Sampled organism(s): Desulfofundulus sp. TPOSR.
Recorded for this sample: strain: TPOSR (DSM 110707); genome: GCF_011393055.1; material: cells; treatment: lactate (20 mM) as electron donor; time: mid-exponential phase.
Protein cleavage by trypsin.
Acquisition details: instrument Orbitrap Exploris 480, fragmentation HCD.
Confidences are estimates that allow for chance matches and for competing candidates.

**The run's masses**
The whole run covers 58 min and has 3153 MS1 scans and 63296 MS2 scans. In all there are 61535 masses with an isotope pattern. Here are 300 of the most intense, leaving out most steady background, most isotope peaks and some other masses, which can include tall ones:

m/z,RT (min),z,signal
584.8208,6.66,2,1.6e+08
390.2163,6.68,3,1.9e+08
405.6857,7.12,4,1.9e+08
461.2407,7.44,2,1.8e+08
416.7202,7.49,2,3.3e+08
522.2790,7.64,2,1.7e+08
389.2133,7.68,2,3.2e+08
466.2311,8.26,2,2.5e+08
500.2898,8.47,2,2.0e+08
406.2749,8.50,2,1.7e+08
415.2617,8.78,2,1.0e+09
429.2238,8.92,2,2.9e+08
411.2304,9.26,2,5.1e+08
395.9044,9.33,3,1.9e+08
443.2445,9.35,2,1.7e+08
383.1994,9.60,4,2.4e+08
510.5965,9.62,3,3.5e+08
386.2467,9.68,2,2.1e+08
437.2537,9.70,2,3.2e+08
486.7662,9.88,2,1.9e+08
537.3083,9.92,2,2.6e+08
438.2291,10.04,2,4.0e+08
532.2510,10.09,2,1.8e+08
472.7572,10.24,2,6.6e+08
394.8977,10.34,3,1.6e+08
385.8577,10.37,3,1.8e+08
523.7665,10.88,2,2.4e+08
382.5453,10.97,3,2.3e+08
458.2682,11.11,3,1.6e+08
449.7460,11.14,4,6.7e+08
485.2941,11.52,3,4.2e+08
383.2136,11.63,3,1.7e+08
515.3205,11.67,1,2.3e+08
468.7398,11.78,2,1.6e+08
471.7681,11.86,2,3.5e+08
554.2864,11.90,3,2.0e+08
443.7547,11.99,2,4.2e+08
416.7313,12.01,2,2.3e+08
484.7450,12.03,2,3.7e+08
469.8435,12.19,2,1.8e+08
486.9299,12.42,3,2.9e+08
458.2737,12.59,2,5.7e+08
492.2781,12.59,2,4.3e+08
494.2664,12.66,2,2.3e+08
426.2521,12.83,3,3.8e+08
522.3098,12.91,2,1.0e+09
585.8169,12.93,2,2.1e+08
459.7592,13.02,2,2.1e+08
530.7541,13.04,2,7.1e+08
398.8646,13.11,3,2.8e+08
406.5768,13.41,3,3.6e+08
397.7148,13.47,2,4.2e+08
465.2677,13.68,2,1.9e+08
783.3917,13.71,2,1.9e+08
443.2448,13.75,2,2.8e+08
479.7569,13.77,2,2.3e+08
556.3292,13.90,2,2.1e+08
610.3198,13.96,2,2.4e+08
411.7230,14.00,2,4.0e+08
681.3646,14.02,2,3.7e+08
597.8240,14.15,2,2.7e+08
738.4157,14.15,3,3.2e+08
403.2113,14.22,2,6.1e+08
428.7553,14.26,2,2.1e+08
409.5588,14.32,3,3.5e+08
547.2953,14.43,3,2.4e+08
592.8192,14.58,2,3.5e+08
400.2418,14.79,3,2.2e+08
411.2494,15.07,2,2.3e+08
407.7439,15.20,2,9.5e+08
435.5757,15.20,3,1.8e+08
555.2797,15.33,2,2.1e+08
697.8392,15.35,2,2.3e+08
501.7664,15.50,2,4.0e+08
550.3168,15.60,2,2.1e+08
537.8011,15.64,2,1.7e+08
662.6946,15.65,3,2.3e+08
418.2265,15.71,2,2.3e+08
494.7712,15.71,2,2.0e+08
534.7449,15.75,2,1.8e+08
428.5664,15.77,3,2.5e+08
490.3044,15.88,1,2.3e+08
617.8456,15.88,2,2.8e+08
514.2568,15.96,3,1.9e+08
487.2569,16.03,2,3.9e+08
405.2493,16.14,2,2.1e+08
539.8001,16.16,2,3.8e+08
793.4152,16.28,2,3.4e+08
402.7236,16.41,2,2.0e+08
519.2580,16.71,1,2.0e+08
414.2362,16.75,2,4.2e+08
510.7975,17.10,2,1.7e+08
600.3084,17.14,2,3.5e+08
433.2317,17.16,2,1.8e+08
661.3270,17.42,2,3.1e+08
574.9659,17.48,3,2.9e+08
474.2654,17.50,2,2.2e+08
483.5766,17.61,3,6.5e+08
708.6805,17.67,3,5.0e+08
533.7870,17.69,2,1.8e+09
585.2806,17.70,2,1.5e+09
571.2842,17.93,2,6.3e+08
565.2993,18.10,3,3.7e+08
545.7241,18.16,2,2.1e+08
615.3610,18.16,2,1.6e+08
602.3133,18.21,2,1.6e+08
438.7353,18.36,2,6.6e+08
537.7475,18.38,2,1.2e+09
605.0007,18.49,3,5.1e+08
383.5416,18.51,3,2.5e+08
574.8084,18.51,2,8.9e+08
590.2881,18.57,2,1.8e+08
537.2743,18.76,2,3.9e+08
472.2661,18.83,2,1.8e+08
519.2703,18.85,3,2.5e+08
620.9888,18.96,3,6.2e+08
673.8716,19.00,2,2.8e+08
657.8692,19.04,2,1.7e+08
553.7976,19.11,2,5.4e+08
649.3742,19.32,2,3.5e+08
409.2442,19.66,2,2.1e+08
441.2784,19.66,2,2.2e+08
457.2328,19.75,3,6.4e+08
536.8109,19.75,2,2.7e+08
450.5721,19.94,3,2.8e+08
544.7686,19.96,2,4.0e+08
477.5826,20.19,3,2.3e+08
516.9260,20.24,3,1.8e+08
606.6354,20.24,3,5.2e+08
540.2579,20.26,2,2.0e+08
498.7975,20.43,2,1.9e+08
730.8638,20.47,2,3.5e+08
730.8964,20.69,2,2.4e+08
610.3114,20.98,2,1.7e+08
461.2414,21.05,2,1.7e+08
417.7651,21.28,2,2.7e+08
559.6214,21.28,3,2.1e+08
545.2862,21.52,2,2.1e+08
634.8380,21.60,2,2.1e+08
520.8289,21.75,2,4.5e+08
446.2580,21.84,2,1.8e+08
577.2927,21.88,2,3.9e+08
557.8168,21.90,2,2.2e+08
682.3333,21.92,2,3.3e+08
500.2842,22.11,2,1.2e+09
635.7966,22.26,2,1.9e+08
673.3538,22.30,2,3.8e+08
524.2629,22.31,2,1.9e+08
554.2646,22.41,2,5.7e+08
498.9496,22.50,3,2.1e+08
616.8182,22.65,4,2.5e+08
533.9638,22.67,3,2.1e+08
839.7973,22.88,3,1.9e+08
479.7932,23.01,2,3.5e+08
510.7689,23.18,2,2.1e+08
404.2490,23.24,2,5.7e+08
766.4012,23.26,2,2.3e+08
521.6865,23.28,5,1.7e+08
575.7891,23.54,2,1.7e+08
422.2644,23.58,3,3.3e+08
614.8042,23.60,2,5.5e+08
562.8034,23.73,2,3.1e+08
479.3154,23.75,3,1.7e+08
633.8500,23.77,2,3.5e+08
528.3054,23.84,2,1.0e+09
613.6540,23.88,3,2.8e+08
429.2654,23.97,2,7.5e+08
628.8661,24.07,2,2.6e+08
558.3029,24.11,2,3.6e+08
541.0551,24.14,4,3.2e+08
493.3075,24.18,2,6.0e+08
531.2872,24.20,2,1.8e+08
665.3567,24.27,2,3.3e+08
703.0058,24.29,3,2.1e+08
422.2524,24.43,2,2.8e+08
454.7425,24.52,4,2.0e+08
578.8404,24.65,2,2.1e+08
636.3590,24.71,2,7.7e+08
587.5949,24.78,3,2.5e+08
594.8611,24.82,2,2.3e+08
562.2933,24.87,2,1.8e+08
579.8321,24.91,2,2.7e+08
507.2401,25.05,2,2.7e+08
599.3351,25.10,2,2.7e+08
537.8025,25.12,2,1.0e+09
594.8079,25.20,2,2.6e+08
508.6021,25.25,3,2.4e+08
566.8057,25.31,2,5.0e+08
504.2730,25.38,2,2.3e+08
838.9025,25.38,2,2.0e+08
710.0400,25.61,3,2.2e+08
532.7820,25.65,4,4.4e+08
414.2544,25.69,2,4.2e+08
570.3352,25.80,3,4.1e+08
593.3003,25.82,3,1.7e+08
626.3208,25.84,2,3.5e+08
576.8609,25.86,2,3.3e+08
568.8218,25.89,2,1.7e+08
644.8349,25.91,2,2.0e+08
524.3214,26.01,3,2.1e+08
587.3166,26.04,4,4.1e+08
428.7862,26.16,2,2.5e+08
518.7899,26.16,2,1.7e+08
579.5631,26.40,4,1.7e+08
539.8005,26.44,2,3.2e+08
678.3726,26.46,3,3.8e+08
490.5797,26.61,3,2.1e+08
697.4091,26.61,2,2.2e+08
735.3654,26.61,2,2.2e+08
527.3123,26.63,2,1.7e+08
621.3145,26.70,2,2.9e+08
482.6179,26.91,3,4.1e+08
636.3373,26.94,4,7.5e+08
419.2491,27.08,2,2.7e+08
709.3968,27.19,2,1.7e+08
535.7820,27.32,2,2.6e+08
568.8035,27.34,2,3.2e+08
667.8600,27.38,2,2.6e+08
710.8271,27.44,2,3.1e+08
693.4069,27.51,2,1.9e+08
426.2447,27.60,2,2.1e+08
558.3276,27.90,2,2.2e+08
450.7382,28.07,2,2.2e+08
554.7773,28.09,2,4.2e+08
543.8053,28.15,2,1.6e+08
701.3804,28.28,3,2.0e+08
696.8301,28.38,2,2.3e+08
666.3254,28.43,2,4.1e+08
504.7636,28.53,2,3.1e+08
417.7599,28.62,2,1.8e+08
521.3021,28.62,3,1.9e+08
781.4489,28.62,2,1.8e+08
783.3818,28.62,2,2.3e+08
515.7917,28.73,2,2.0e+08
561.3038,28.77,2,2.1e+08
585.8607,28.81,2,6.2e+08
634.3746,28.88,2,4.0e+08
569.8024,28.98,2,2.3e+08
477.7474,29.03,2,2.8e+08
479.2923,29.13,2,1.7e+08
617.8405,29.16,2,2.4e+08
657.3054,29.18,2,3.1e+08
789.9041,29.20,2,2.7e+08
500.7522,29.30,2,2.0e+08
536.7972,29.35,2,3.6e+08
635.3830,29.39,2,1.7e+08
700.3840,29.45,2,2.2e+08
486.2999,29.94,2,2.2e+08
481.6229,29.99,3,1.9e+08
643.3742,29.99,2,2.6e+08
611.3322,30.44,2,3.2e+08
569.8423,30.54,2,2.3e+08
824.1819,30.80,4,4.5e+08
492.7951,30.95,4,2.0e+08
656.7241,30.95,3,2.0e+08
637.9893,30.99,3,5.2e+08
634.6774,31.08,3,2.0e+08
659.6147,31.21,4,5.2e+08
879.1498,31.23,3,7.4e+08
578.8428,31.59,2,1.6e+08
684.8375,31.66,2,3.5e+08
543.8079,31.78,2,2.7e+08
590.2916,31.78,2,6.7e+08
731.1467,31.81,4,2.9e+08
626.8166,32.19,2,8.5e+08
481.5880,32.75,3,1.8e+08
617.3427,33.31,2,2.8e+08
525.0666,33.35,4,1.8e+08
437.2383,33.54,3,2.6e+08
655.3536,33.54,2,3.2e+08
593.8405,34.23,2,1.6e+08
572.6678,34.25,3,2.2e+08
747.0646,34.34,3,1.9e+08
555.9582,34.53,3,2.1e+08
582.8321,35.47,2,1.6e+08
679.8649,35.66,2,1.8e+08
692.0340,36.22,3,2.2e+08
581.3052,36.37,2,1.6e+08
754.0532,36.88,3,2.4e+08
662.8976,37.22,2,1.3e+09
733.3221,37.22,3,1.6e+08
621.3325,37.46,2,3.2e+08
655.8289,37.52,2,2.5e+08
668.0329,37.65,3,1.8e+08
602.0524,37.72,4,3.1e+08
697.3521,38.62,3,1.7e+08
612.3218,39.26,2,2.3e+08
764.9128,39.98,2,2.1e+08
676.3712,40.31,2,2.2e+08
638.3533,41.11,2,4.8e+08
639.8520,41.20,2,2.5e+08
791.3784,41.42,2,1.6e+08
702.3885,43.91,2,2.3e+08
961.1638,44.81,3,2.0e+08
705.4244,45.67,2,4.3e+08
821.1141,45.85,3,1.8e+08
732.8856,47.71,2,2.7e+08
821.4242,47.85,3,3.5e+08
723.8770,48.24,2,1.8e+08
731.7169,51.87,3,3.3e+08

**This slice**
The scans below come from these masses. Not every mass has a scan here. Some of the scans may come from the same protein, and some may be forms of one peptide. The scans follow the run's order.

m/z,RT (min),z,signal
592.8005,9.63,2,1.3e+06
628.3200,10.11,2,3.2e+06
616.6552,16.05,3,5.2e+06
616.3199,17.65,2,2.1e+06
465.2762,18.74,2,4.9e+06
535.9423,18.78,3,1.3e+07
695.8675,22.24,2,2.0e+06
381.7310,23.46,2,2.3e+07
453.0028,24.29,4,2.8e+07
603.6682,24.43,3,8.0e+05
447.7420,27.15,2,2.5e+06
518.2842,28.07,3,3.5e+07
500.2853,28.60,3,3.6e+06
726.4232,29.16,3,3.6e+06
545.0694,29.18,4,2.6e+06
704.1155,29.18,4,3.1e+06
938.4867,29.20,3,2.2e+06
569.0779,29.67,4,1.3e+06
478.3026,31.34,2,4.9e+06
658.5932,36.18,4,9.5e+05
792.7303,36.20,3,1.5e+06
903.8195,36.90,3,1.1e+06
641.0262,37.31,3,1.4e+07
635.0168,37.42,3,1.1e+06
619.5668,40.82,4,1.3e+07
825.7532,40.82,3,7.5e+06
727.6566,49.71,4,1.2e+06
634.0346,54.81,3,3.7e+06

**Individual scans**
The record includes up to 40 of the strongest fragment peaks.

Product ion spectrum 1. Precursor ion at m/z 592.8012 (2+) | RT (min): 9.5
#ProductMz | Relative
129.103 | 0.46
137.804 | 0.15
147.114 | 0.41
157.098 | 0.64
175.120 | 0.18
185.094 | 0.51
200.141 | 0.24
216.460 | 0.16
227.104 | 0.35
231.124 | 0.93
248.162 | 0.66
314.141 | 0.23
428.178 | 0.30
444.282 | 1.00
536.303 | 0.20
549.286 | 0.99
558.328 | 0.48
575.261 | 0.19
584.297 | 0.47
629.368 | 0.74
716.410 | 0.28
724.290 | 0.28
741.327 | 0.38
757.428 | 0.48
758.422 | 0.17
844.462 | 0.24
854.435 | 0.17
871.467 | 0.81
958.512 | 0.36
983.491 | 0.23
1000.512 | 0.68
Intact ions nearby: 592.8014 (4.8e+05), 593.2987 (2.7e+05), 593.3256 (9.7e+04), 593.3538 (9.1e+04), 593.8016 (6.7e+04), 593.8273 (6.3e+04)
Assigned peaks:
- y1+, 147.114
- y2+, 248.162
- y4+, 444.282
- y5+, 558.328
- y6+, 629.368
- y7+, 757.428
- y8+, 871.467
- y9+, 1000.512
- y10++, 549.286
- b2+, 185.094
- b3+, 314.141
- b4+, 428.178
- b7+, 741.327
- y1-H2O+, 129.103
- y8-NH3+, 854.435
- y9-NH3+, 983.491
- b7-NH3+, 724.290
- a2+, 157.098
- p-NH3++, 584.297
- internal-PE, 227.104
Best match: SPENQANPVTK
Reliability: almost certain
Could also be: n/a
From: FecR family protein (SAMN02745219_00178, A0A1M6AKB5, Desulfofundulus thermosubterraneus)

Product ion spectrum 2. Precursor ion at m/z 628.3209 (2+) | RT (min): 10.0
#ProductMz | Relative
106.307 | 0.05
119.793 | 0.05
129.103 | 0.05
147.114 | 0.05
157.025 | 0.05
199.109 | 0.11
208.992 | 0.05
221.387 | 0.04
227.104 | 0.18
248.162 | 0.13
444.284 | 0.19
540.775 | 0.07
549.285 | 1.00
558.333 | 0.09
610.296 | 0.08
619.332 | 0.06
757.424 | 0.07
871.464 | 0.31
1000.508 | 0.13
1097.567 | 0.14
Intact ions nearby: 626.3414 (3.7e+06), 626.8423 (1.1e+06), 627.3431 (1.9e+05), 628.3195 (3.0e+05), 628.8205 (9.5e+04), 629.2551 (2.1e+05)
Compared with scan 1, this peptide measures about 71.04 Da heavier. The peaks in common include scan 1's y1+, y2+, y4+, y5+, y7+, y8+, y9+ and y10++.
Assigned peaks:
- y1+, 147.114
- y2+, 248.162
- y4+, 444.284
- y5+, 558.333
- y7+, 757.424
- y8+, 871.464
- y9+, 1000.508
- y10+, 1097.567
- y10++, 549.285
- y1-H2O+, 129.103
- y10-NH3++, 540.775
- internal-PE-CO, 199.109
- internal-PE, 227.104
Best match: ASPENQANPVTK
Reliability: almost certain
Could also be: n/a
From: FecR family protein (SAMN02745219_00178, A0A1M6AKB5, Desulfofundulus thermosubterraneus)

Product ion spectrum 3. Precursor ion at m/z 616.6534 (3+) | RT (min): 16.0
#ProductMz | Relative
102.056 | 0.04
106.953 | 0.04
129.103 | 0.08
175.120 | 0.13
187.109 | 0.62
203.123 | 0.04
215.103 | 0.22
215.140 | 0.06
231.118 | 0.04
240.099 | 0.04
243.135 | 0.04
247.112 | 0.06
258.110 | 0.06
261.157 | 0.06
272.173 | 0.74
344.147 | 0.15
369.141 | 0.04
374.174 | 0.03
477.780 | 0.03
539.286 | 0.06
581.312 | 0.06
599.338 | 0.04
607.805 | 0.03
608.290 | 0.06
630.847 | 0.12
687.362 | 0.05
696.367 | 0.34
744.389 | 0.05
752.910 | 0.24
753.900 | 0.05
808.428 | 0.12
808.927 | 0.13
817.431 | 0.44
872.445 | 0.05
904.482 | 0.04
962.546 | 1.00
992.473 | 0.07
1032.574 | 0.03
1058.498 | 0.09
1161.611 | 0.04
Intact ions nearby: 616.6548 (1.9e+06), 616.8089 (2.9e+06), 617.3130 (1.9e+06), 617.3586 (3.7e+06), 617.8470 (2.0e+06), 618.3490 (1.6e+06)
Assigned peaks:
- y2+, 261.157
- y7+, 904.482
- y8+, 1032.574
- y9+, 1161.611
- y9++, 581.312
- y10++, 630.847
- y11++, 696.367
- y12++, 752.910
- y13++, 817.431
- b2+, 215.103
- b3+, 344.147
- y1-H2O+, 129.103
- y11-H2O++, 687.362
- y12-NH3++, 744.389
- y13-H2O++, 808.428
- a2+, 187.109
- internal-MV-CO, 203.123
- internal-EI-CO, 215.140
- internal-MV, 231.118
- internal-EI, 243.135
- internal-EIM, 374.174
- imm(E), 102.056
- y13-H2O++ iso1, 808.927
Best match: DVEIMVEKEEEKKNK
Reliability: almost certain
Could also be: n/a
From: DNA-directed RNA polymerase subunit alpha (rpoA, A0A1M6GAI9, Desulfofundulus thermosubterraneus)

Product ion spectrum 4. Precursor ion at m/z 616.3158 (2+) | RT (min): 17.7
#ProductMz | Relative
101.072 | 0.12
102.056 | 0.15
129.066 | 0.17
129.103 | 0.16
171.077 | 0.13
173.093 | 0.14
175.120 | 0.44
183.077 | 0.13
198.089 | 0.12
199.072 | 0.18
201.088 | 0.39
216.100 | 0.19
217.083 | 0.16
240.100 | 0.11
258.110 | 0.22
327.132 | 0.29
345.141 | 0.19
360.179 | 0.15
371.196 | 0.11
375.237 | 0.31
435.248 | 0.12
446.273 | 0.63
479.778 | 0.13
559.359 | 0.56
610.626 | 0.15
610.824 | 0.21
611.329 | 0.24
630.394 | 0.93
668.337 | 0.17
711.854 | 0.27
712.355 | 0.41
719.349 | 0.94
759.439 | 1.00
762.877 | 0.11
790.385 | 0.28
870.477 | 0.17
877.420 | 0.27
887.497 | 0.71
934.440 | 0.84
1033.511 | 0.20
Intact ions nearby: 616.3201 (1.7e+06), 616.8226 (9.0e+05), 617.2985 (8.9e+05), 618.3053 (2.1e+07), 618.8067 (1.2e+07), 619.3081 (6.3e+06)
Assigned peaks:
- y1+, 175.120
- y3+, 375.237
- y4+, 446.273
- y5+, 559.359
- y6+, 630.394
- y7+, 759.439
- y8+, 887.497
- b2+, 129.066
- b3+, 216.100
- b4+, 345.141
- y8-NH3+, 870.477
- y8-H2O++, 435.248
- b3-H2O+, 198.089
- b4-H2O+, 327.132
- a2+, 101.072
- internal-AT, 173.093
- internal-SE-H2O, 199.072
- internal-SE, 217.083
- internal-EQ-H2O, 240.100
- internal-EQ, 258.110
- imm(E), 102.056
Best match: AGSEQEALATVR
Reliability: highly likely
Could also be: n/a
From: Flagellar biosynthesis protein FlhG (SAMN02745219_01567, A0A1M6FVK3, Desulfofundulus thermosubterraneus)
Probable co-eluting peptide: EAVGSAPQFGDR [z=2] - b2+ 201.088, y6+ 719.349, y7+ 790.385, y8+ 877.420, y9+ 934.440, y10+ 1033.511

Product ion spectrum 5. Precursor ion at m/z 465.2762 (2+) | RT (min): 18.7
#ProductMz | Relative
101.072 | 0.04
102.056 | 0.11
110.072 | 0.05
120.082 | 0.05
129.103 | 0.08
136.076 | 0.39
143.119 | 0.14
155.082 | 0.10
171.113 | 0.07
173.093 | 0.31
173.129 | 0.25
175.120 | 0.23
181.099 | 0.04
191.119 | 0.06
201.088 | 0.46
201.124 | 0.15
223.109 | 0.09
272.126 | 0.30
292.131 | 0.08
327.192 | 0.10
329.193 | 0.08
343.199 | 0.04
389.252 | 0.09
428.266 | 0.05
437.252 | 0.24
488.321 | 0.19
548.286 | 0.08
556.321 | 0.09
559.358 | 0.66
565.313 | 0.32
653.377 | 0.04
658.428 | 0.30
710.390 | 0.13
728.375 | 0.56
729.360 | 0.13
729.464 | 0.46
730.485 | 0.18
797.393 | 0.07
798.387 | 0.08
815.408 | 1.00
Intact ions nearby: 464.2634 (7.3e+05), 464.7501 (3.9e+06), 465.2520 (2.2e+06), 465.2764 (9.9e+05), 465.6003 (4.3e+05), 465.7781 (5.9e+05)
Assigned peaks:
- y1+, 175.120
- y3+, 389.252
- y4+, 488.321
- y5+, 559.358
- y6+, 658.428
- y7+, 729.464
- b2+, 201.088
- b3+, 272.126
- a2+, 173.093
- imm(E), 102.056
Best match: AEAVAVLTR
Reliability: almost certain
Could also be: n/a
From: FecR family protein (SAMN02745219_00178, A0A1M6AKB5, Desulfofundulus thermosubterraneus)

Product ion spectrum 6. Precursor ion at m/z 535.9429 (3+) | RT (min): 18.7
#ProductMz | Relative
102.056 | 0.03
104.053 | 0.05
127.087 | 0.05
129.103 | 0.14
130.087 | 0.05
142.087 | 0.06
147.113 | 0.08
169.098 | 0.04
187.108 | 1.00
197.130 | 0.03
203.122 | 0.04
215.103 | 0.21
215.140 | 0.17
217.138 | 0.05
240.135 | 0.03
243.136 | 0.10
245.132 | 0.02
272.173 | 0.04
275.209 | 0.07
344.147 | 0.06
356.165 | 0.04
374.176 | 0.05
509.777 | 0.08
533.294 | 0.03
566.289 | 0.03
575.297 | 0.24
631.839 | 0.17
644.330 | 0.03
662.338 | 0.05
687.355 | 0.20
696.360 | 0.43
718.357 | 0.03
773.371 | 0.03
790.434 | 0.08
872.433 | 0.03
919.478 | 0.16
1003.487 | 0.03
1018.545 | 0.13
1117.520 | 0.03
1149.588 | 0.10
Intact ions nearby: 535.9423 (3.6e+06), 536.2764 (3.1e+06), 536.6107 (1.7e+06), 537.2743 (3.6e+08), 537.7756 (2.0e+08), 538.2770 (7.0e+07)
Compared with scan 3, this peptide measures about 242.13 Da lighter. Recurring here: scan 3's b2+ and b3+. Shifted by that mass, divided by the ion's charge: scan 3's y7+ to 662.338 (y5+ here), y8+ to 790.434 (y6+ here), y9+ to 919.478 (y7+ here), y10++ to 509.777 (y8++ here), y11++ to 575.297 (y9++ here).
Assigned peaks:
- y1+, 147.113
- y2+, 275.209
- y4+, 533.294
- y5+, 662.338
- y6+, 790.434
- y7+, 919.478
- y8+, 1018.545
- y8++, 509.777
- y9+, 1149.588
- y9++, 575.297
- y10++, 631.839
- y11++, 696.360
- b2+, 215.103
- b3+, 344.147
- y1-H2O+, 129.103
- y1-NH3+, 130.087
- y5-H2O+, 644.330
- y9-H2O++, 566.289
- y11-H2O++, 687.355
- a2+, 187.108
- internal-EI-CO, 215.140
- internal-IM-CO, 217.138
- internal-EI, 243.136
- internal-IM, 245.132
- internal-EIM-H2O, 356.165
- internal-EIM, 374.176
- imm(E), 102.056
- imm(M), 104.053
Best match: DVEIMVEKEEEKK
Reliability: almost certain
Could also be: n/a
From: DNA-directed RNA polymerase subunit alpha (rpoA, A0A1M6GAI9, Desulfofundulus thermosubterraneus)

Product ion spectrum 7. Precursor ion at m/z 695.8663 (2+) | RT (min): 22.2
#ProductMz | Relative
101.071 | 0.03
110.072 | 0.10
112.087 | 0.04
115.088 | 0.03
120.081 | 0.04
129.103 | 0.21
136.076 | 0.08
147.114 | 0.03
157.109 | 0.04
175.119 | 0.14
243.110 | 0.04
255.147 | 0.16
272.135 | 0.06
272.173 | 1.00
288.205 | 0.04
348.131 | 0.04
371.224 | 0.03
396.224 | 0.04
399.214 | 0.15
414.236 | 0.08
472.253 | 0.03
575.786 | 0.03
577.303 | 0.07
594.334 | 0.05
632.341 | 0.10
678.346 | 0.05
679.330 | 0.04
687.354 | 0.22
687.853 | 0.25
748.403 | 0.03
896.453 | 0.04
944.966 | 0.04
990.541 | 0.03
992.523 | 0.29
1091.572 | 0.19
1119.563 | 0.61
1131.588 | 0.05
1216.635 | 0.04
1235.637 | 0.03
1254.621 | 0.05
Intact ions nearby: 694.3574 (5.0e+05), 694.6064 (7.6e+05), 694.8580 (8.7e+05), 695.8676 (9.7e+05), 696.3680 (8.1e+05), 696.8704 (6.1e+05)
Assigned peaks:
- y1+, 175.119
- y2+, 272.173
- y4+, 472.253
- y6+, 748.403
- y8+, 992.523
- b2+, 243.110
- b3+, 399.214
- b9+, 1119.563
- y1-H2O+, 157.109
- y2-NH3+, 255.147
- a9+, 1091.572
- p-NH3++, 687.354
- imm(Q), 101.071
- imm(R-NH3), 112.087
- imm(F), 120.081
- imm(Y), 136.076
- p-NH3++ iso1, 687.853
Best match: NQRPFYLAEPR
Reliability: almost certain
Could also be: n/a
From: Flagellar biosynthesis protein FlhG (SAMN02745219_01567, A0A1M6FVK3, Desulfofundulus thermosubterraneus)

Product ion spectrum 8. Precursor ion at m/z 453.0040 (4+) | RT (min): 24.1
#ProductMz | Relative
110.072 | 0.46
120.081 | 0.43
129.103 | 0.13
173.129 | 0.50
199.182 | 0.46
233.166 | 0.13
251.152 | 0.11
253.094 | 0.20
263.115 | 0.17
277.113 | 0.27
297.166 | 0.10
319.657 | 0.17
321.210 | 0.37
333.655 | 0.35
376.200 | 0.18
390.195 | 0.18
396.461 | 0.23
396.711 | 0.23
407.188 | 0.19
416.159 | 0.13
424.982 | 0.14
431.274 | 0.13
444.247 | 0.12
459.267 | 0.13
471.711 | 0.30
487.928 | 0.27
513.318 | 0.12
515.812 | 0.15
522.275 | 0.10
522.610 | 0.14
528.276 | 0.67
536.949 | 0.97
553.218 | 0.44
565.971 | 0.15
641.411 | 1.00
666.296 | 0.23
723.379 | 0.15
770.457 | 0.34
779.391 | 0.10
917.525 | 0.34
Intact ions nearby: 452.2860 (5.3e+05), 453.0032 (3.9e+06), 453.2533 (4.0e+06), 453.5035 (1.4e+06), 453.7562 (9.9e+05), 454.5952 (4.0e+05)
Assigned peaks:
- y3+, 431.274
- y5+, 641.411
- y5++, 321.210
- y6+, 770.457
- y7+, 917.525
- y7++, 459.267
- y8++, 515.812
- y10+++, 444.247
- y11++, 723.379
- y12+++, 528.276
- y12++++, 396.461
- y13+++, 565.971
- b6+, 779.391
- b6++, 390.195
- y1-H2O+, 129.103
- a2+, 199.182
- internal-LH, 251.152
- internal-HD, 253.094
- internal-DFH[Oxidation], 416.159
- internal-HDFH[Oxidation], 553.218
- imm(H), 110.072
- imm(F), 120.081
- y12++++ iso1, 396.711
Best match: LLHDFH[Oxidation]LFEPIRQK
Reliability: about even
Could also be: LLH[Oxidation]DFHLFEPIRQK [less likely]
From: Pyridoxal 5'-phosphate synthase subunit PdxT (pdxT, A0A1M6LFU8, Desulfofundulus thermosubterraneus), if the peptide is right

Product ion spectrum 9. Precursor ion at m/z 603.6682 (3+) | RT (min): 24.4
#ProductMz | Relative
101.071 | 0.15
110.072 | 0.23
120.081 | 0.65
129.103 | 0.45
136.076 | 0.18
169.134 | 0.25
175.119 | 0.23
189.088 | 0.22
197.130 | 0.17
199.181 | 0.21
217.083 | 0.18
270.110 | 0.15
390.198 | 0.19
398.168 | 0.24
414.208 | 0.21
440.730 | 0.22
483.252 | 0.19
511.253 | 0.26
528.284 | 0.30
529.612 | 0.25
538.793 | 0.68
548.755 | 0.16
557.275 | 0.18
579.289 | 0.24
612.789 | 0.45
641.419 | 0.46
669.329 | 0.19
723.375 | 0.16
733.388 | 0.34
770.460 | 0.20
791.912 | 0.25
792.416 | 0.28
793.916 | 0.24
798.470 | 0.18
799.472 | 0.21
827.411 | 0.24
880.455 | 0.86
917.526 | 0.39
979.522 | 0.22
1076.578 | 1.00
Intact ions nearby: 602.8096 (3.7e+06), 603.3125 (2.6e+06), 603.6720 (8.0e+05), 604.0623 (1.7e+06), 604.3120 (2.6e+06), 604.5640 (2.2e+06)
Assigned peaks:
- y5+, 641.419
- y6+, 770.460
- y7+, 917.526
- y11++, 723.375
- y12++, 791.912
- b6++, 390.198
- y1-H2O+, 129.103
- a2+, 199.181
- imm(Q), 101.071
- imm(H), 110.072
- imm(F), 120.081
- y12++ iso1, 792.416
Best match: LLHDFH[Oxidation]LFEPIRQK
Reliability: less likely
Could also be: LLH[Oxidation]DFHLFEPIRQK [less likely]
From: Pyridoxal 5'-phosphate synthase subunit PdxT (pdxT, A0A1M6LFU8, Desulfofundulus thermosubterraneus), if the peptide is right

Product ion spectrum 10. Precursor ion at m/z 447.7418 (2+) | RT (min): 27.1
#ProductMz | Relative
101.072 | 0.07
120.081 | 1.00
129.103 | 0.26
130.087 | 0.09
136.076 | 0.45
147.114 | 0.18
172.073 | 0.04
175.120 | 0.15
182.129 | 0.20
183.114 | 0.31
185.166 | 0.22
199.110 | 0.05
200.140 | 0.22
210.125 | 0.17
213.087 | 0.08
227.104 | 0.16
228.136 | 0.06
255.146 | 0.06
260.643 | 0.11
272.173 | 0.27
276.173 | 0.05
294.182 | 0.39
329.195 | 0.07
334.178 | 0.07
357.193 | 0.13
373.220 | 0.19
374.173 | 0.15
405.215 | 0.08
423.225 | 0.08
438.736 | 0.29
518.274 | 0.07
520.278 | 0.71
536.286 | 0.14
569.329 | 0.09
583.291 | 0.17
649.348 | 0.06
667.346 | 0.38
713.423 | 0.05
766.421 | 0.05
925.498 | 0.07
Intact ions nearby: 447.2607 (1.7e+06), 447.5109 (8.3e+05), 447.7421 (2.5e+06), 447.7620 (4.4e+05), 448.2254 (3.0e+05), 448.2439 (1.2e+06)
Assigned peaks:
- y1+, 147.114
- y2+, 294.182
- y3+, 423.225
- y4+, 520.278
- y4++, 260.643
- y5+, 667.346
- y5++, 334.178
- y6+, 766.421
- b2+, 228.136
- y1-H2O+, 129.103
- y1-NH3+, 130.087
- y2-H2O+, 276.173
- y3-H2O+, 405.215
- b2-H2O+, 210.125
- b3-H2O+, 357.193
- b5-H2O+, 583.291
- a1+, 101.072
- a2+, 200.140
- p-H2O++, 438.736
- internal-PE-CO, 199.110
- internal-PE, 227.104
- internal-FPE, 374.173
- imm(F), 120.081
Best match: QVFPEFK
Reliability: almost certain
Could also be: n/a
From: FecR family protein (SAMN02745219_00178, A0A1M6AKB5, Desulfofundulus thermosubterraneus)

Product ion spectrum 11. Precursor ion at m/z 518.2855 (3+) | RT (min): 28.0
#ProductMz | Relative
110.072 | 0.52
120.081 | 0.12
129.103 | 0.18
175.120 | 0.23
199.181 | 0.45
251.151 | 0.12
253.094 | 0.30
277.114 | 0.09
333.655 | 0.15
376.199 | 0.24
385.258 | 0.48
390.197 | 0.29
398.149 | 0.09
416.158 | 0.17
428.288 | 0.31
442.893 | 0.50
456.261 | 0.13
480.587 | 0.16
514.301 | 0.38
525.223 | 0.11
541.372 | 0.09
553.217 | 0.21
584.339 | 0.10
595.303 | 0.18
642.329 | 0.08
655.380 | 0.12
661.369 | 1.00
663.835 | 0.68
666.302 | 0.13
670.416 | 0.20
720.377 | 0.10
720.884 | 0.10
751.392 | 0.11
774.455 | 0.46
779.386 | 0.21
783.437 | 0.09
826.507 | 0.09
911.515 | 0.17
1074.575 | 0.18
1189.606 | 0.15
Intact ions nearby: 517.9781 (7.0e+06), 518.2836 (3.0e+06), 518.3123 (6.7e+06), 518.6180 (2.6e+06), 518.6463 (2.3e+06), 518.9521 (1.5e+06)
Assigned peaks: no ion series assigned
Best match: not identified

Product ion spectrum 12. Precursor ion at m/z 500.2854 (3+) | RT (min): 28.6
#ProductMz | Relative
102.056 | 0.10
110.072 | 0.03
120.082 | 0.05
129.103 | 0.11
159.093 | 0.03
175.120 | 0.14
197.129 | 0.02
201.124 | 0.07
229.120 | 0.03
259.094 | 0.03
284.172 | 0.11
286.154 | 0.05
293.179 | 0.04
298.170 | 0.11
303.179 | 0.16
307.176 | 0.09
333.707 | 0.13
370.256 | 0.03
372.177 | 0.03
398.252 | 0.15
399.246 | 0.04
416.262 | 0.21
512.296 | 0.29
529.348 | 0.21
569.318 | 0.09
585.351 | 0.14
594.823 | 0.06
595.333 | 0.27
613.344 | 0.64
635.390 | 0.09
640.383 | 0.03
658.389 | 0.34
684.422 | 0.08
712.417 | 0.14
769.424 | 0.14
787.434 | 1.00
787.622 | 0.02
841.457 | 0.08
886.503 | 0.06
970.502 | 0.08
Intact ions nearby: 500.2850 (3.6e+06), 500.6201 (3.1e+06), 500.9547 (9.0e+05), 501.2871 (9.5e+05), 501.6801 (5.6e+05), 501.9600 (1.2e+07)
Assigned peaks:
- y1+, 175.120
- y2+, 303.179
- y3+, 416.262
- y4+, 529.348
- y5+, 658.389
- y6+, 787.434
- y7+, 886.503
- b4+, 398.252
- b5+, 512.296
- b6+, 613.344
- b6++, 307.176
- b7+, 712.417
- b8+, 841.457
- b9+, 970.502
- y2-NH3+, 286.154
- y5-H2O+, 640.383
- y6-H2O+, 769.424
- b6-H2O+, 595.333
- b6-H2O++, 298.170
- a4+, 370.256
- a6+, 585.351
- a7+, 684.422
- internal-TV, 201.124
- internal-VE, 229.120
- internal-EE, 259.094
- internal-EEL, 372.177
- imm(E), 102.056
Best match: RAGINTVEELIQR
Reliability: almost certain
Could also be: n/a
From: DNA-directed RNA polymerase subunit alpha (rpoA, A0A1M6GAI9, Desulfofundulus thermosubterraneus)

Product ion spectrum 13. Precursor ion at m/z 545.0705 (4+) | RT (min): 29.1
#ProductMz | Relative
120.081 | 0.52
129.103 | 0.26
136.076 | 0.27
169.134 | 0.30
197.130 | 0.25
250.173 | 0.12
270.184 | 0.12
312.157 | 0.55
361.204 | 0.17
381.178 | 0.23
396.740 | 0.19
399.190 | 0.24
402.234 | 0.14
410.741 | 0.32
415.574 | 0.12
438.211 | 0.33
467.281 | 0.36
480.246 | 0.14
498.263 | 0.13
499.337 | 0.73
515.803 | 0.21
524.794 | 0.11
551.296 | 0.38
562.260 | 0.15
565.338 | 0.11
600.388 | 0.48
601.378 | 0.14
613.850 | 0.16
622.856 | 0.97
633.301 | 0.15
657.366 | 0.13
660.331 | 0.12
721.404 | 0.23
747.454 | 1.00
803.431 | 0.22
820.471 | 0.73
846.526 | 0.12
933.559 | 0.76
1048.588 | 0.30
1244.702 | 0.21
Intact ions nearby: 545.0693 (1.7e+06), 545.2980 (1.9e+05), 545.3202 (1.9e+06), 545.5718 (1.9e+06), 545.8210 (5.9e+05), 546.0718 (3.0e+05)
Assigned peaks:
- y4+, 499.337
- y4++, 250.173
- y5+, 600.388
- y6+, 747.454
- y7+, 846.526
- y9+, 1048.588
- y9++, 524.794
- b4+, 438.211
- b5+, 551.296
- b7+, 721.404
- b7++, 361.204
- b8+, 820.471
- b8++, 410.741
- b9+, 933.559
- b9++, 467.281
- b10++, 515.803
- b11++, 565.338
- b12+, 1244.702
- b12++, 622.856
- b12+++, 415.574
- y1-H2O+, 129.103
- b12-H2O++, 613.850
- b13-H2O++, 657.366
- internal-PV-CO, 169.134
- internal-PV, 197.130
- internal-IGV, 270.184
- internal-PVD, 312.157
- internal-PVDS, 399.190
- imm(F), 120.081
Best match: KGDHIIGVIPVDSVFTPVRK
Reliability: almost certain
Could also be: n/a
From: DNA-directed RNA polymerase subunit alpha (rpoA, A0A1M6GAI9, Desulfofundulus thermosubterraneus)

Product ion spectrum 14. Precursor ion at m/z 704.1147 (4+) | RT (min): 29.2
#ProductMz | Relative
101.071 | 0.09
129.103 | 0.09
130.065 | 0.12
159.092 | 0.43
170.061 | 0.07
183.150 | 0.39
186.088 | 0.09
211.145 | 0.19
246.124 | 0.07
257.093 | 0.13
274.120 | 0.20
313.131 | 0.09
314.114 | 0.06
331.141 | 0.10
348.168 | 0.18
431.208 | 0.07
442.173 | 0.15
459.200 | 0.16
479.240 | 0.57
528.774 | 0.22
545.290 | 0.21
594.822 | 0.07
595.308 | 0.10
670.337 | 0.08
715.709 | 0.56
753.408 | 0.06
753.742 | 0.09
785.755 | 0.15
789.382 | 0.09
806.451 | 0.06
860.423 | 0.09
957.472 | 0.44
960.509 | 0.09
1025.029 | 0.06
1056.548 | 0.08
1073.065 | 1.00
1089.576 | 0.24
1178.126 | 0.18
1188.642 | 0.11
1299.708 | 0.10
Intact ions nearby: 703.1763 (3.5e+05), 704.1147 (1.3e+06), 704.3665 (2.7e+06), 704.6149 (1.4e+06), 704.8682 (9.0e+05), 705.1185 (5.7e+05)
Assigned peaks:
- y4+, 595.308
- y6+, 789.382
- y7+, 860.423
- y8+, 957.472
- y8++, 479.240
- y9+, 1056.548
- y9++, 528.774
- y12++, 670.337
- y19++, 1073.065
- y19+++, 715.709
- y20+++, 753.408
- y21++, 1178.126
- y21+++, 785.755
- b2+, 274.120
- b3+, 331.141
- b4+, 459.200
- b3-H2O+, 313.131
- b4-NH3+, 442.173
- a2+, 246.124
- a4+, 431.208
- internal-PL-CO, 183.150
- internal-GQ, 186.088
- internal-PL, 211.145
- imm(Q), 101.071
- imm(W), 159.092
- y20+++ iso1, 753.742
Best match: WSGQPLPEVQRPVPADVPAGHWAYR
Reliability: highly likely
Could also be: n/a
From: FecR family protein (SAMN02745219_00178, A0A1M6AKB5, Desulfofundulus thermosubterraneus)

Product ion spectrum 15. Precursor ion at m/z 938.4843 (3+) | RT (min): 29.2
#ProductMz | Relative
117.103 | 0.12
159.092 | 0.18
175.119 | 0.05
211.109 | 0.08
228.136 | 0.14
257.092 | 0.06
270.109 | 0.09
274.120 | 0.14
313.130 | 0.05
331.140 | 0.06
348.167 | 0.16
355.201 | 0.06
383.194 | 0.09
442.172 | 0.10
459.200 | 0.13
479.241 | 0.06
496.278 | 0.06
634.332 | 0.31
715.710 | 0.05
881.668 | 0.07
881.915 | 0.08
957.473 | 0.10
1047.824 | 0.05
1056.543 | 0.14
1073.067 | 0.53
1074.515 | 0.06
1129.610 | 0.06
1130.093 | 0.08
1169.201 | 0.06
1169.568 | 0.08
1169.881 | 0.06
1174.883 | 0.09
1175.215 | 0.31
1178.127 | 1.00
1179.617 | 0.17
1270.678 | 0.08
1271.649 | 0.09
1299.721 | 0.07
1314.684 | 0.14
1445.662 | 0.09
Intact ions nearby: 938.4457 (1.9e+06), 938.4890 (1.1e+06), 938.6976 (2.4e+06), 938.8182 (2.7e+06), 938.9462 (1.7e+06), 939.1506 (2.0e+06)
The same neutral mass as scan 14, at another charge and at about the same time. Shared peaks include scan 14's b2+, b3+, b4+, y8+, y8++, y9+, y19++ and y21++.
Assigned peaks:
- y1+, 175.119
- y8+, 957.473
- y8++, 479.241
- y9+, 1056.543
- y19++, 1073.067
- y20++, 1129.610
- y21++, 1178.127
- y23++, 1270.678
- b2+, 274.120
- b3+, 331.140
- b4+, 459.200
- b3-H2O+, 313.130
- b4-NH3+, 442.172
- internal-VQ, 228.136
- internal-VPAD, 383.194
- imm(W), 159.092
Best match: WSGQPLPEVQRPVPADVPAGHWAYR
Reliability: highly likely
Could also be: n/a
From: FecR family protein (SAMN02745219_00178, A0A1M6AKB5, Desulfofundulus thermosubterraneus)

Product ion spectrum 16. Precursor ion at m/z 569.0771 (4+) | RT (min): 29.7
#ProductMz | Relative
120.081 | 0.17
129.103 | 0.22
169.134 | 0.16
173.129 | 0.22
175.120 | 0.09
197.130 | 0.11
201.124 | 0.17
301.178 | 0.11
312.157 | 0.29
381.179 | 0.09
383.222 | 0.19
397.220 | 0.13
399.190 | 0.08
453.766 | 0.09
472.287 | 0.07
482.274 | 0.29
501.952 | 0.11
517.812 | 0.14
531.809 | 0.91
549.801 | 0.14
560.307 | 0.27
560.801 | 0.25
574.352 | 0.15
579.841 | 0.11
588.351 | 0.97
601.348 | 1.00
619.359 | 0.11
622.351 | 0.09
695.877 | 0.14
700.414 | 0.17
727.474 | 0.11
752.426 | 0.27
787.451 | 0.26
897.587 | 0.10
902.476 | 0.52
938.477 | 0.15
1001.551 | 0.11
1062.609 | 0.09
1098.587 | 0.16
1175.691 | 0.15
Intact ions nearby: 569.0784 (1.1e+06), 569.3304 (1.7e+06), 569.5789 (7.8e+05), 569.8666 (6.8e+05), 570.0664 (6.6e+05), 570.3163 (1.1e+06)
Assigned peaks: no ion series assigned
Best match: no confident match

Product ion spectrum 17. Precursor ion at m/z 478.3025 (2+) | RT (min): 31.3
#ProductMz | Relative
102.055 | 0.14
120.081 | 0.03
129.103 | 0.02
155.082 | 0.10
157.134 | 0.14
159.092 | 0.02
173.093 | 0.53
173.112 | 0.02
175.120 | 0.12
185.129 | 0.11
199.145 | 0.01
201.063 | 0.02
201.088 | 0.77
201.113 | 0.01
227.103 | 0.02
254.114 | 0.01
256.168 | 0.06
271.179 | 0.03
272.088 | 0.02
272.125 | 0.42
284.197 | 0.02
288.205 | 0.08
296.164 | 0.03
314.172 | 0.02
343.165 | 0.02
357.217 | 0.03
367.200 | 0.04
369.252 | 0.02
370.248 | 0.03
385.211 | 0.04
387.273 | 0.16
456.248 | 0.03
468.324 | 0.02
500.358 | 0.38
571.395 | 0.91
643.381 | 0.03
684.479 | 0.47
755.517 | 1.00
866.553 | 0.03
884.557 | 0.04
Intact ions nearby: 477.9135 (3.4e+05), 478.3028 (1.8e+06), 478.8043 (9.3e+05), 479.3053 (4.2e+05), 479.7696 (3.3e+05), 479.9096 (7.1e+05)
Assigned peaks:
- y1+, 175.120
- y2+, 288.205
- y3+, 387.273
- y4+, 500.358
- y5+, 571.395
- y6+, 684.479
- y7+, 755.517
- y8+, 884.557
- b2+, 201.088
- b3+, 272.125
- b4+, 385.211
- b5+, 456.248
- y2-NH3+, 271.179
- y3-NH3+, 370.248
- y8-H2O+, 866.553
- b3-H2O+, 254.114
- b4-H2O+, 367.200
- a2+, 173.093
- a4+, 357.217
- internal-AL-CO, 157.134
- internal-AL, 185.129
- internal-ALA, 256.168
- internal-ALV, 284.197
- internal-EAL-H2O, 296.164
- internal-EAL, 314.172
- internal-ALAL, 369.252
- imm(E), 102.055
Best match: AEALALVLR
Reliability: almost certain
Could also be: n/a
From: FecR family protein (SAMN02745219_00178, A0A1M6AKB5, Desulfofundulus thermosubterraneus)

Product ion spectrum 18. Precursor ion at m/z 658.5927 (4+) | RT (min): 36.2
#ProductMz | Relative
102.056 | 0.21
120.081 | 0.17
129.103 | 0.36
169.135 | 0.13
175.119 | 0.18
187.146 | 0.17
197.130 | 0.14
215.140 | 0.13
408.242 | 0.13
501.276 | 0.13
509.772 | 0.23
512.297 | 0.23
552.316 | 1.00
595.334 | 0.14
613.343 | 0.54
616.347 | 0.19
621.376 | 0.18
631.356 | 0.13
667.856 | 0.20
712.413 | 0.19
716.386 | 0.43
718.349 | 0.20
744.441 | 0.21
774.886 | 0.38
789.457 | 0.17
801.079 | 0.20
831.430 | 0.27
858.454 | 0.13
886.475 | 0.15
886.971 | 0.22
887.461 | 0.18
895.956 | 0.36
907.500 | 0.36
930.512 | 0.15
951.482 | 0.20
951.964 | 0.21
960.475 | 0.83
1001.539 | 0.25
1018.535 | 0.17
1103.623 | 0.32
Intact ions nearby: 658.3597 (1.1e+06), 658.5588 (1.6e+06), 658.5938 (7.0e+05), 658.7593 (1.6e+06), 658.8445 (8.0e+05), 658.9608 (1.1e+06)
Relative to scan 12, the neutral mass is about 1132.51 Da heavier. Recurring here: that scan's b5+, b6+, b7+ and y1+.
Assigned peaks:
- y1+, 175.119
- y11++, 718.349
- y12++, 774.886
- y13++, 831.430
- y14++, 895.956
- y15++, 960.475
- b5+, 512.297
- b6+, 613.343
- b7+, 712.413
- y15-H2O++, 951.482
- y15-NH3++, 951.964
- b6-H2O+, 595.334
- imm(E), 102.056
Best match: RAGINTVEELIQRNEEDMMKVR
Reliability: highly likely
Could also be: n/a
From: DNA-directed RNA polymerase subunit alpha (rpoA, A0A1M6GAI9, Desulfofundulus thermosubterraneus)

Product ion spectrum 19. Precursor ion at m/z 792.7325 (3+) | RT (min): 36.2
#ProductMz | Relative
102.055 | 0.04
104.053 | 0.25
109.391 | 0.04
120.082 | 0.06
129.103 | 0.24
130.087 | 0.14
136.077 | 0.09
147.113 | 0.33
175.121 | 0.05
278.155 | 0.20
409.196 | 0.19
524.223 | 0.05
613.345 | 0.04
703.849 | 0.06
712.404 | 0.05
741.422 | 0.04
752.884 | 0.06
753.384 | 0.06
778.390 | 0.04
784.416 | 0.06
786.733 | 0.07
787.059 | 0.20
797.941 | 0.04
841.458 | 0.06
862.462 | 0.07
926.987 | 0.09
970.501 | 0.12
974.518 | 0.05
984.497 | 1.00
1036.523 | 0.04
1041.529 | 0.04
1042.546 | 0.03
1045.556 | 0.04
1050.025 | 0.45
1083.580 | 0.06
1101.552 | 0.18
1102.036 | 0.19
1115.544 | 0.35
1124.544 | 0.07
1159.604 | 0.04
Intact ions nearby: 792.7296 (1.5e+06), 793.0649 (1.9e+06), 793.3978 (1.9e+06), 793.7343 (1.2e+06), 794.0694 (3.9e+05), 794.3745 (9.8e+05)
Compared with scan 12, this peptide measures about 877.34 Da heavier. Shared peaks include that scan's b6+, b8+ and b9+.
Assigned peaks:
- y1+, 147.113
- y2+, 278.155
- y3+, 409.196
- y4+, 524.223
- y11++, 703.849
- b6+, 613.345
- b8+, 841.458
- b9+, 970.501
- b10+, 1083.580
- b14++, 797.941
- b15++, 862.462
- b16++, 926.987
- b17++, 984.497
- b18++, 1050.025
- b19++, 1115.544
- y1-H2O+, 129.103
- y1-NH3+, 130.087
- y19-NH3++, 1102.036
- p-H2O+++, 786.733
- p-NH3+++, 787.059
- imm(E), 102.055
- imm(M), 104.053
Best match: RAGINTVEELIQRNEEDMMK
Reliability: almost certain
Could also be: n/a
From: DNA-directed RNA polymerase subunit alpha (rpoA, A0A1M6GAI9, Desulfofundulus thermosubterraneus)

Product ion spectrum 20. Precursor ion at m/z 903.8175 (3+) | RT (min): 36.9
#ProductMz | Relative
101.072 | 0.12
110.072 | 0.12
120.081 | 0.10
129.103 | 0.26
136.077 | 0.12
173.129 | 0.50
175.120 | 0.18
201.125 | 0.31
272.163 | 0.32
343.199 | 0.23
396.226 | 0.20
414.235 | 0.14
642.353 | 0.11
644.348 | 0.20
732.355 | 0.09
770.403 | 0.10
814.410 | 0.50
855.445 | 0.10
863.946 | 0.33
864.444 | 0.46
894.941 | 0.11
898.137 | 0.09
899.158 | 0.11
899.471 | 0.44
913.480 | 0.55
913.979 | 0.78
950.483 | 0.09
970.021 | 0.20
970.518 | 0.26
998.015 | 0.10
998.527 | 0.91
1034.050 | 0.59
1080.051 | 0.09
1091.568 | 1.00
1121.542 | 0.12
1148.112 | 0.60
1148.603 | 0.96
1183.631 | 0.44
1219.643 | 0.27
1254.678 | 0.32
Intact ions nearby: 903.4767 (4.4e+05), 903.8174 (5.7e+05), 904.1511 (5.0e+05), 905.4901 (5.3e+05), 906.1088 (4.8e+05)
Assigned peaks:
- y1+, 175.120
- y14++, 814.410
- y15++, 863.946
- y16++, 913.480
- y17++, 970.021
- y18++, 998.527
- y19++, 1034.050
- y20++, 1091.568
- y21++, 1148.112
- y22++, 1183.631
- y24++, 1254.678
- b2+, 201.125
- b3+, 272.163
- b4+, 343.199
- b5+, 414.235
- b7+, 642.353
- b9+, 770.403
- b5-H2O+, 396.226
- a2+, 173.129
- imm(Q), 101.072
- imm(F), 120.081
- y15++ iso1, 864.444
- y16++ iso1, 913.979
- y17++ iso1, 970.518
Best match: TVAAALDAGLVVPAGDRFNPEQPMLR as its M+1 isotope
Reliability: almost certain
Could also be: n/a
From: FecR family protein (SAMN02745219_00178, A0A1M6AKB5, Desulfofundulus thermosubterraneus)

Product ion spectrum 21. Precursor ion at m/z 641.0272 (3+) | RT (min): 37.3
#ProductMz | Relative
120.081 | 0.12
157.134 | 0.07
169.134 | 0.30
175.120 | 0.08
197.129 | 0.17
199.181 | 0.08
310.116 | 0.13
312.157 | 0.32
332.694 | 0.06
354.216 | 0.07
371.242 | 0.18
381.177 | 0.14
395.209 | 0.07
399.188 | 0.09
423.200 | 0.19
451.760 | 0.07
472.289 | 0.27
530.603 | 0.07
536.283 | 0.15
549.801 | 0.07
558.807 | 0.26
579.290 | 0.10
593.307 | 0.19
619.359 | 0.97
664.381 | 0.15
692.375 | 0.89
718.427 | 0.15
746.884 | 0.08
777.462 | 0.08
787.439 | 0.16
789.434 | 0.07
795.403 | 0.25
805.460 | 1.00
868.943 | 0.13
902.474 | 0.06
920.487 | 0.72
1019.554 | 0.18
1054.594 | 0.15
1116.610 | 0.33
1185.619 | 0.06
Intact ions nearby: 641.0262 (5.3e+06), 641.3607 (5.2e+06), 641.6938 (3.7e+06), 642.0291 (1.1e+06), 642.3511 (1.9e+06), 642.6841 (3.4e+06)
Assigned peaks:
- y1+, 175.120
- y3+, 371.242
- y4+, 472.289
- y5+, 619.359
- y6+, 718.427
- y8+, 920.487
- y9+, 1019.554
- b3+, 310.116
- b4+, 423.200
- b5+, 536.283
- b6+, 593.307
- b7+, 692.375
- b8+, 805.460
- b9++, 451.760
- b11+, 1116.610
- b11++, 558.807
- y3-NH3+, 354.216
- y8-H2O+, 902.474
- b11-H2O++, 549.801
- a7+, 664.381
- a8+, 777.462
- internal-PV-CO, 169.134
- internal-PV, 197.129
- internal-PVD, 312.157
- internal-PVDS, 399.188
- imm(F), 120.081
Best match: GDHIIGVIPVDSVFTPVR
Reliability: almost certain
Could also be: n/a
From: DNA-directed RNA polymerase subunit alpha (rpoA, A0A1M6GAI9, Desulfofundulus thermosubterraneus)

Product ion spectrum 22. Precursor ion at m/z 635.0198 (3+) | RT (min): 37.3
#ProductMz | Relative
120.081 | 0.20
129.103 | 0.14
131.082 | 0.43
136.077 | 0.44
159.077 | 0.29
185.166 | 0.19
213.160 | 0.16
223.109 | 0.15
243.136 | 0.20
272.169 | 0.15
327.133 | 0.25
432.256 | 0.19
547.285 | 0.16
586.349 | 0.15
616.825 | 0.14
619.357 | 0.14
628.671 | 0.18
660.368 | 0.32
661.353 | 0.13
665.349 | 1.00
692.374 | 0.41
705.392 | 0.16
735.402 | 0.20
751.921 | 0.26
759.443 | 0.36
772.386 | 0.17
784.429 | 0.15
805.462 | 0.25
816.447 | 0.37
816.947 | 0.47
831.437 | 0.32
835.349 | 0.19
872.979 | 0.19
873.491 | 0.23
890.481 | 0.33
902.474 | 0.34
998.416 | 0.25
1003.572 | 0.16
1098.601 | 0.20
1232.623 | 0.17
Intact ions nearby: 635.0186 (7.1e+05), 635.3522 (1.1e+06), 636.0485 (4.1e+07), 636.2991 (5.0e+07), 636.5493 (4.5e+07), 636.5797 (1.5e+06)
Assigned peaks:
- y5+, 619.357
- y8+, 902.474
- y10+, 1098.601
- b7+, 692.374
- b8+, 805.462
- imm(F), 120.081
Best match: GDHIIGVIPVDS[Dehydrated]VFTPVR
Reliability: less likely
Could also be: GDHIIGVIPVD[Dehydrated]SVFTPVR [less likely]
From: DNA-directed RNA polymerase subunit alpha (rpoA, A0A1M6GAI9, Desulfofundulus thermosubterraneus), if the peptide is right

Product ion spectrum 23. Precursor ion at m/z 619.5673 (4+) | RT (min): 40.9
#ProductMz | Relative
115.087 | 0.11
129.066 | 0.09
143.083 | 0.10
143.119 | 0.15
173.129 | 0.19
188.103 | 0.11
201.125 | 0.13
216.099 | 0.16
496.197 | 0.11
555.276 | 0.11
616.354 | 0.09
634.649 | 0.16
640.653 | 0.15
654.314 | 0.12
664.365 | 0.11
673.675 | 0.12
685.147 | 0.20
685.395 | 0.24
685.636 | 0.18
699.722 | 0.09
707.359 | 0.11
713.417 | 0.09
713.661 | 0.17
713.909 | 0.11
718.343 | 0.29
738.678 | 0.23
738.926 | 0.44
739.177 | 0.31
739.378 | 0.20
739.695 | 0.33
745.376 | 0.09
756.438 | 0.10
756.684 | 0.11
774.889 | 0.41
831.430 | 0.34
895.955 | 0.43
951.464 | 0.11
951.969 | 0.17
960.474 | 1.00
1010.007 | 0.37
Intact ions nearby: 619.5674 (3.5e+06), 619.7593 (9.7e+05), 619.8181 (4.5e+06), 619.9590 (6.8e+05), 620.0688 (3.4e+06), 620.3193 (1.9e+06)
Compared with scan 18, this peptide measures about 156.10 Da lighter. Recurring here: scan 18's y11++, y12++, y13++, y14++ and y15++.
Assigned peaks:
- y5+, 664.365
- y10++, 654.314
- y11++, 718.343
- y12++, 774.889
- y13++, 831.430
- y14++, 895.955
- y15++, 960.474
- y15+++, 640.653
- y16++, 1010.007
- y16+++, 673.675
- y17+++, 707.359
- y18+++, 745.376
- b2+, 129.066
- y15-H2O++, 951.464
- y15-NH3++, 951.969
- internal-TV-CO, 173.129
- internal-NT-CO, 188.103
- internal-TV, 201.125
- internal-NT, 216.099
Best match: AGINTVEELIQRNEEDMMKVR
Reliability: almost certain
Could also be: n/a
From: DNA-directed RNA polymerase subunit alpha (rpoA, A0A1M6GAI9, Desulfofundulus thermosubterraneus)

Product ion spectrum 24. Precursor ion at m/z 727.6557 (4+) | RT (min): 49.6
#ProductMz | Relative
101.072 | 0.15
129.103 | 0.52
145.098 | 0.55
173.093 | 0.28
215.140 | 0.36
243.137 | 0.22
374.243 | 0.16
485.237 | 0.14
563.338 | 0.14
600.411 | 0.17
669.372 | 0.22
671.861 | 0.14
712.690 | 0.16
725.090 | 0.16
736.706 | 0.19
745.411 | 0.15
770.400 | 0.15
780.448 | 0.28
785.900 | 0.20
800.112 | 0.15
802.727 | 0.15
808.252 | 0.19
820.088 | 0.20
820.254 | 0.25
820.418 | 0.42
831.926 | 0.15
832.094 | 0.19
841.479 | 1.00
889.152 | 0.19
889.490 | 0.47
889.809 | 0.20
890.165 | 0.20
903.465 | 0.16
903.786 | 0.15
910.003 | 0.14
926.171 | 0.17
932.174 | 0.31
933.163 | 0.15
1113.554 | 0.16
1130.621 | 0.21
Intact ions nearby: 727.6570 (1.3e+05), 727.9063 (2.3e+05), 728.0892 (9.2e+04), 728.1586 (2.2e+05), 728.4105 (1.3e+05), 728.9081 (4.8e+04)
Assigned peaks:
- y3+, 374.243
- y5+, 600.411
- y15++, 841.479
- y24+++, 889.152
- y25+++, 932.174
- b2+, 243.137
- b10+, 1113.554
- y1-H2O+, 129.103
- y10-H2O++, 563.338
- y16-NH3++, 889.490
- a2+, 215.140
Best match: IEGVLHEFSTIPGVREDVTDIILNLK
Reliability: about even
Could also be: n/a
From: DNA-directed RNA polymerase subunit alpha (rpoA, A0A1M6GAI9, Desulfofundulus thermosubterraneus), if the peptide is right

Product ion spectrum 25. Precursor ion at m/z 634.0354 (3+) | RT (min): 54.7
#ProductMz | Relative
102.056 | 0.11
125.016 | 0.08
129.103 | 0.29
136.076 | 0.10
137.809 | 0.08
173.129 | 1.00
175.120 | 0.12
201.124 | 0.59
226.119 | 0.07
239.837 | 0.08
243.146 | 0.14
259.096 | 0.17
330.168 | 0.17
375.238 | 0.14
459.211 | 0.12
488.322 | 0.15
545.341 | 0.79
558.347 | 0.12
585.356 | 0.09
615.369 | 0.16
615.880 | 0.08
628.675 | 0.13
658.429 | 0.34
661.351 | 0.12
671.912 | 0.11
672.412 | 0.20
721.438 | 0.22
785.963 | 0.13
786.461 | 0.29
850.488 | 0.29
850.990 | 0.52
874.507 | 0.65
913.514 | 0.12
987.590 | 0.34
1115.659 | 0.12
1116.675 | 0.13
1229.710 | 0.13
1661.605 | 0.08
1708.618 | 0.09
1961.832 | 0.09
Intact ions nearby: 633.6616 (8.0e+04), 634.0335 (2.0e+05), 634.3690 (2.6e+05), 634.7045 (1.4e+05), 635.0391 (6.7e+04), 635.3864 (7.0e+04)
Assigned peaks:
- y1+, 175.120
- y3+, 375.238
- y4+, 488.322
- y5+, 545.341
- y6+, 658.429
- y8+, 874.507
- y9+, 987.590
- y10++, 558.347
- y11++, 615.369
- y12++, 671.912
- y13++, 721.438
- y14++, 785.963
- y15++, 850.488
- b2+, 201.124
- b3+, 330.168
- b4+, 459.211
- b8+, 913.514
- a2+, 173.129
- internal-NK, 243.146
- internal-EE, 259.096
- imm(E), 102.056
- y15++ iso1, 850.990
Best match: SLEEVINKLSELGLSLR
Reliability: almost certain
Could also be: n/a
From: DNA-directed RNA polymerase subunit alpha (rpoA, A0A1M6GAI9, Desulfofundulus thermosubterraneus)

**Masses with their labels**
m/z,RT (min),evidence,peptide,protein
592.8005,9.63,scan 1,SPENQANPVTK,FecR family protein (A0A1M6AKB5)
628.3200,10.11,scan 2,ASPENQANPVTK,FecR family protein (A0A1M6AKB5)
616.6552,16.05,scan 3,DVEIMVEKEEEKKNK,rpoA
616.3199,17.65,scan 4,AGSEQEALATVR,Flagellar biosynthesis protein FlhG (A0A1M6FVK3)
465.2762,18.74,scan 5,AEAVAVLTR,FecR family protein (A0A1M6AKB5)
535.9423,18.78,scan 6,DVEIMVEKEEEKK,rpoA
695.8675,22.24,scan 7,NQRPFYLAEPR,Flagellar biosynthesis protein FlhG (A0A1M6FVK3)
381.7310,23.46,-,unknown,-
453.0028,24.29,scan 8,LLHDFH[Oxidation]LFEPIRQK (uncertain),"pdxT, if the peptide is right"
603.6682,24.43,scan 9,LLHDFH[Oxidation]LFEPIRQK (only a guess),"pdxT, if the peptide is right"
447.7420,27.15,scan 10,QVFPEFK,FecR family protein (A0A1M6AKB5)
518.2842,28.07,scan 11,unknown,-
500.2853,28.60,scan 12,RAGINTVEELIQR,rpoA
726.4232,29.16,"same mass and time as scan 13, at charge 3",KGDHIIGVIPVDSVFTPVRK,rpoA
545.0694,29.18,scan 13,KGDHIIGVIPVDSVFTPVRK,rpoA
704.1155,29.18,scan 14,WSGQPLPEVQRPVPADVPAGHWAYR,FecR family protein (A0A1M6AKB5)
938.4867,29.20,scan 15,WSGQPLPEVQRPVPADVPAGHWAYR,FecR family protein (A0A1M6AKB5)
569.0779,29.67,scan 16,unknown,-
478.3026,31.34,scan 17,AEALALVLR,FecR family protein (A0A1M6AKB5)
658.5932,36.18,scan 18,RAGINTVEELIQRNEEDMMKVR,rpoA
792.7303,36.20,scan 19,RAGINTVEELIQRNEEDMMK,rpoA
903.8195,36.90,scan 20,TVAAALDAGLVVPAGDRFNPEQPMLR as its M+1 isotope,FecR family protein (A0A1M6AKB5)
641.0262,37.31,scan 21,GDHIIGVIPVDSVFTPVR,rpoA
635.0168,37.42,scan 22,GDHIIGVIPVDS[Dehydrated]VFTPVR (only a guess),"rpoA, if the peptide is right"
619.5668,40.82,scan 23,AGINTVEELIQRNEEDMMKVR,rpoA
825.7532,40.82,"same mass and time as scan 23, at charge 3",AGINTVEELIQRNEEDMMKVR,rpoA
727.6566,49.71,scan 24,IEGVLHEFSTIPGVREDVTDIILNLK (uncertain),"rpoA, if the peptide is right"
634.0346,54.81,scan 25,SLEEVINKLSELGLSLR,rpoA

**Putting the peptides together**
- Scans 1, 2, 5, 10, 14, 15, 17 and 20: 7 peptides of FecR family protein (SAMN02745219_00178, A0A1M6AKB5, Desulfofundulus thermosubterraneus). These scans cover residues 31-49, 87-95 and 148-207 of its 886 residues.
- Scans 3, 6, 12, 13, 18, 19, 21, 23 and 25: 9 peptides of DNA-directed RNA polymerase subunit alpha (rpoA, A0A1M6GAI9, Desulfofundulus thermosubterraneus). These scans cover residues 156-175, 233-247, 268-289 and 295-311 of its 315 residues. Scans 22 and 24 may belong here too.
- Scans 4 and 7: 2 peptides of Flagellar biosynthesis protein FlhG (SAMN02745219_01567, A0A1M6FVK3, Desulfofundulus thermosubterraneus). These scans cover residues 216-227 and 259-269 of its 310 residues.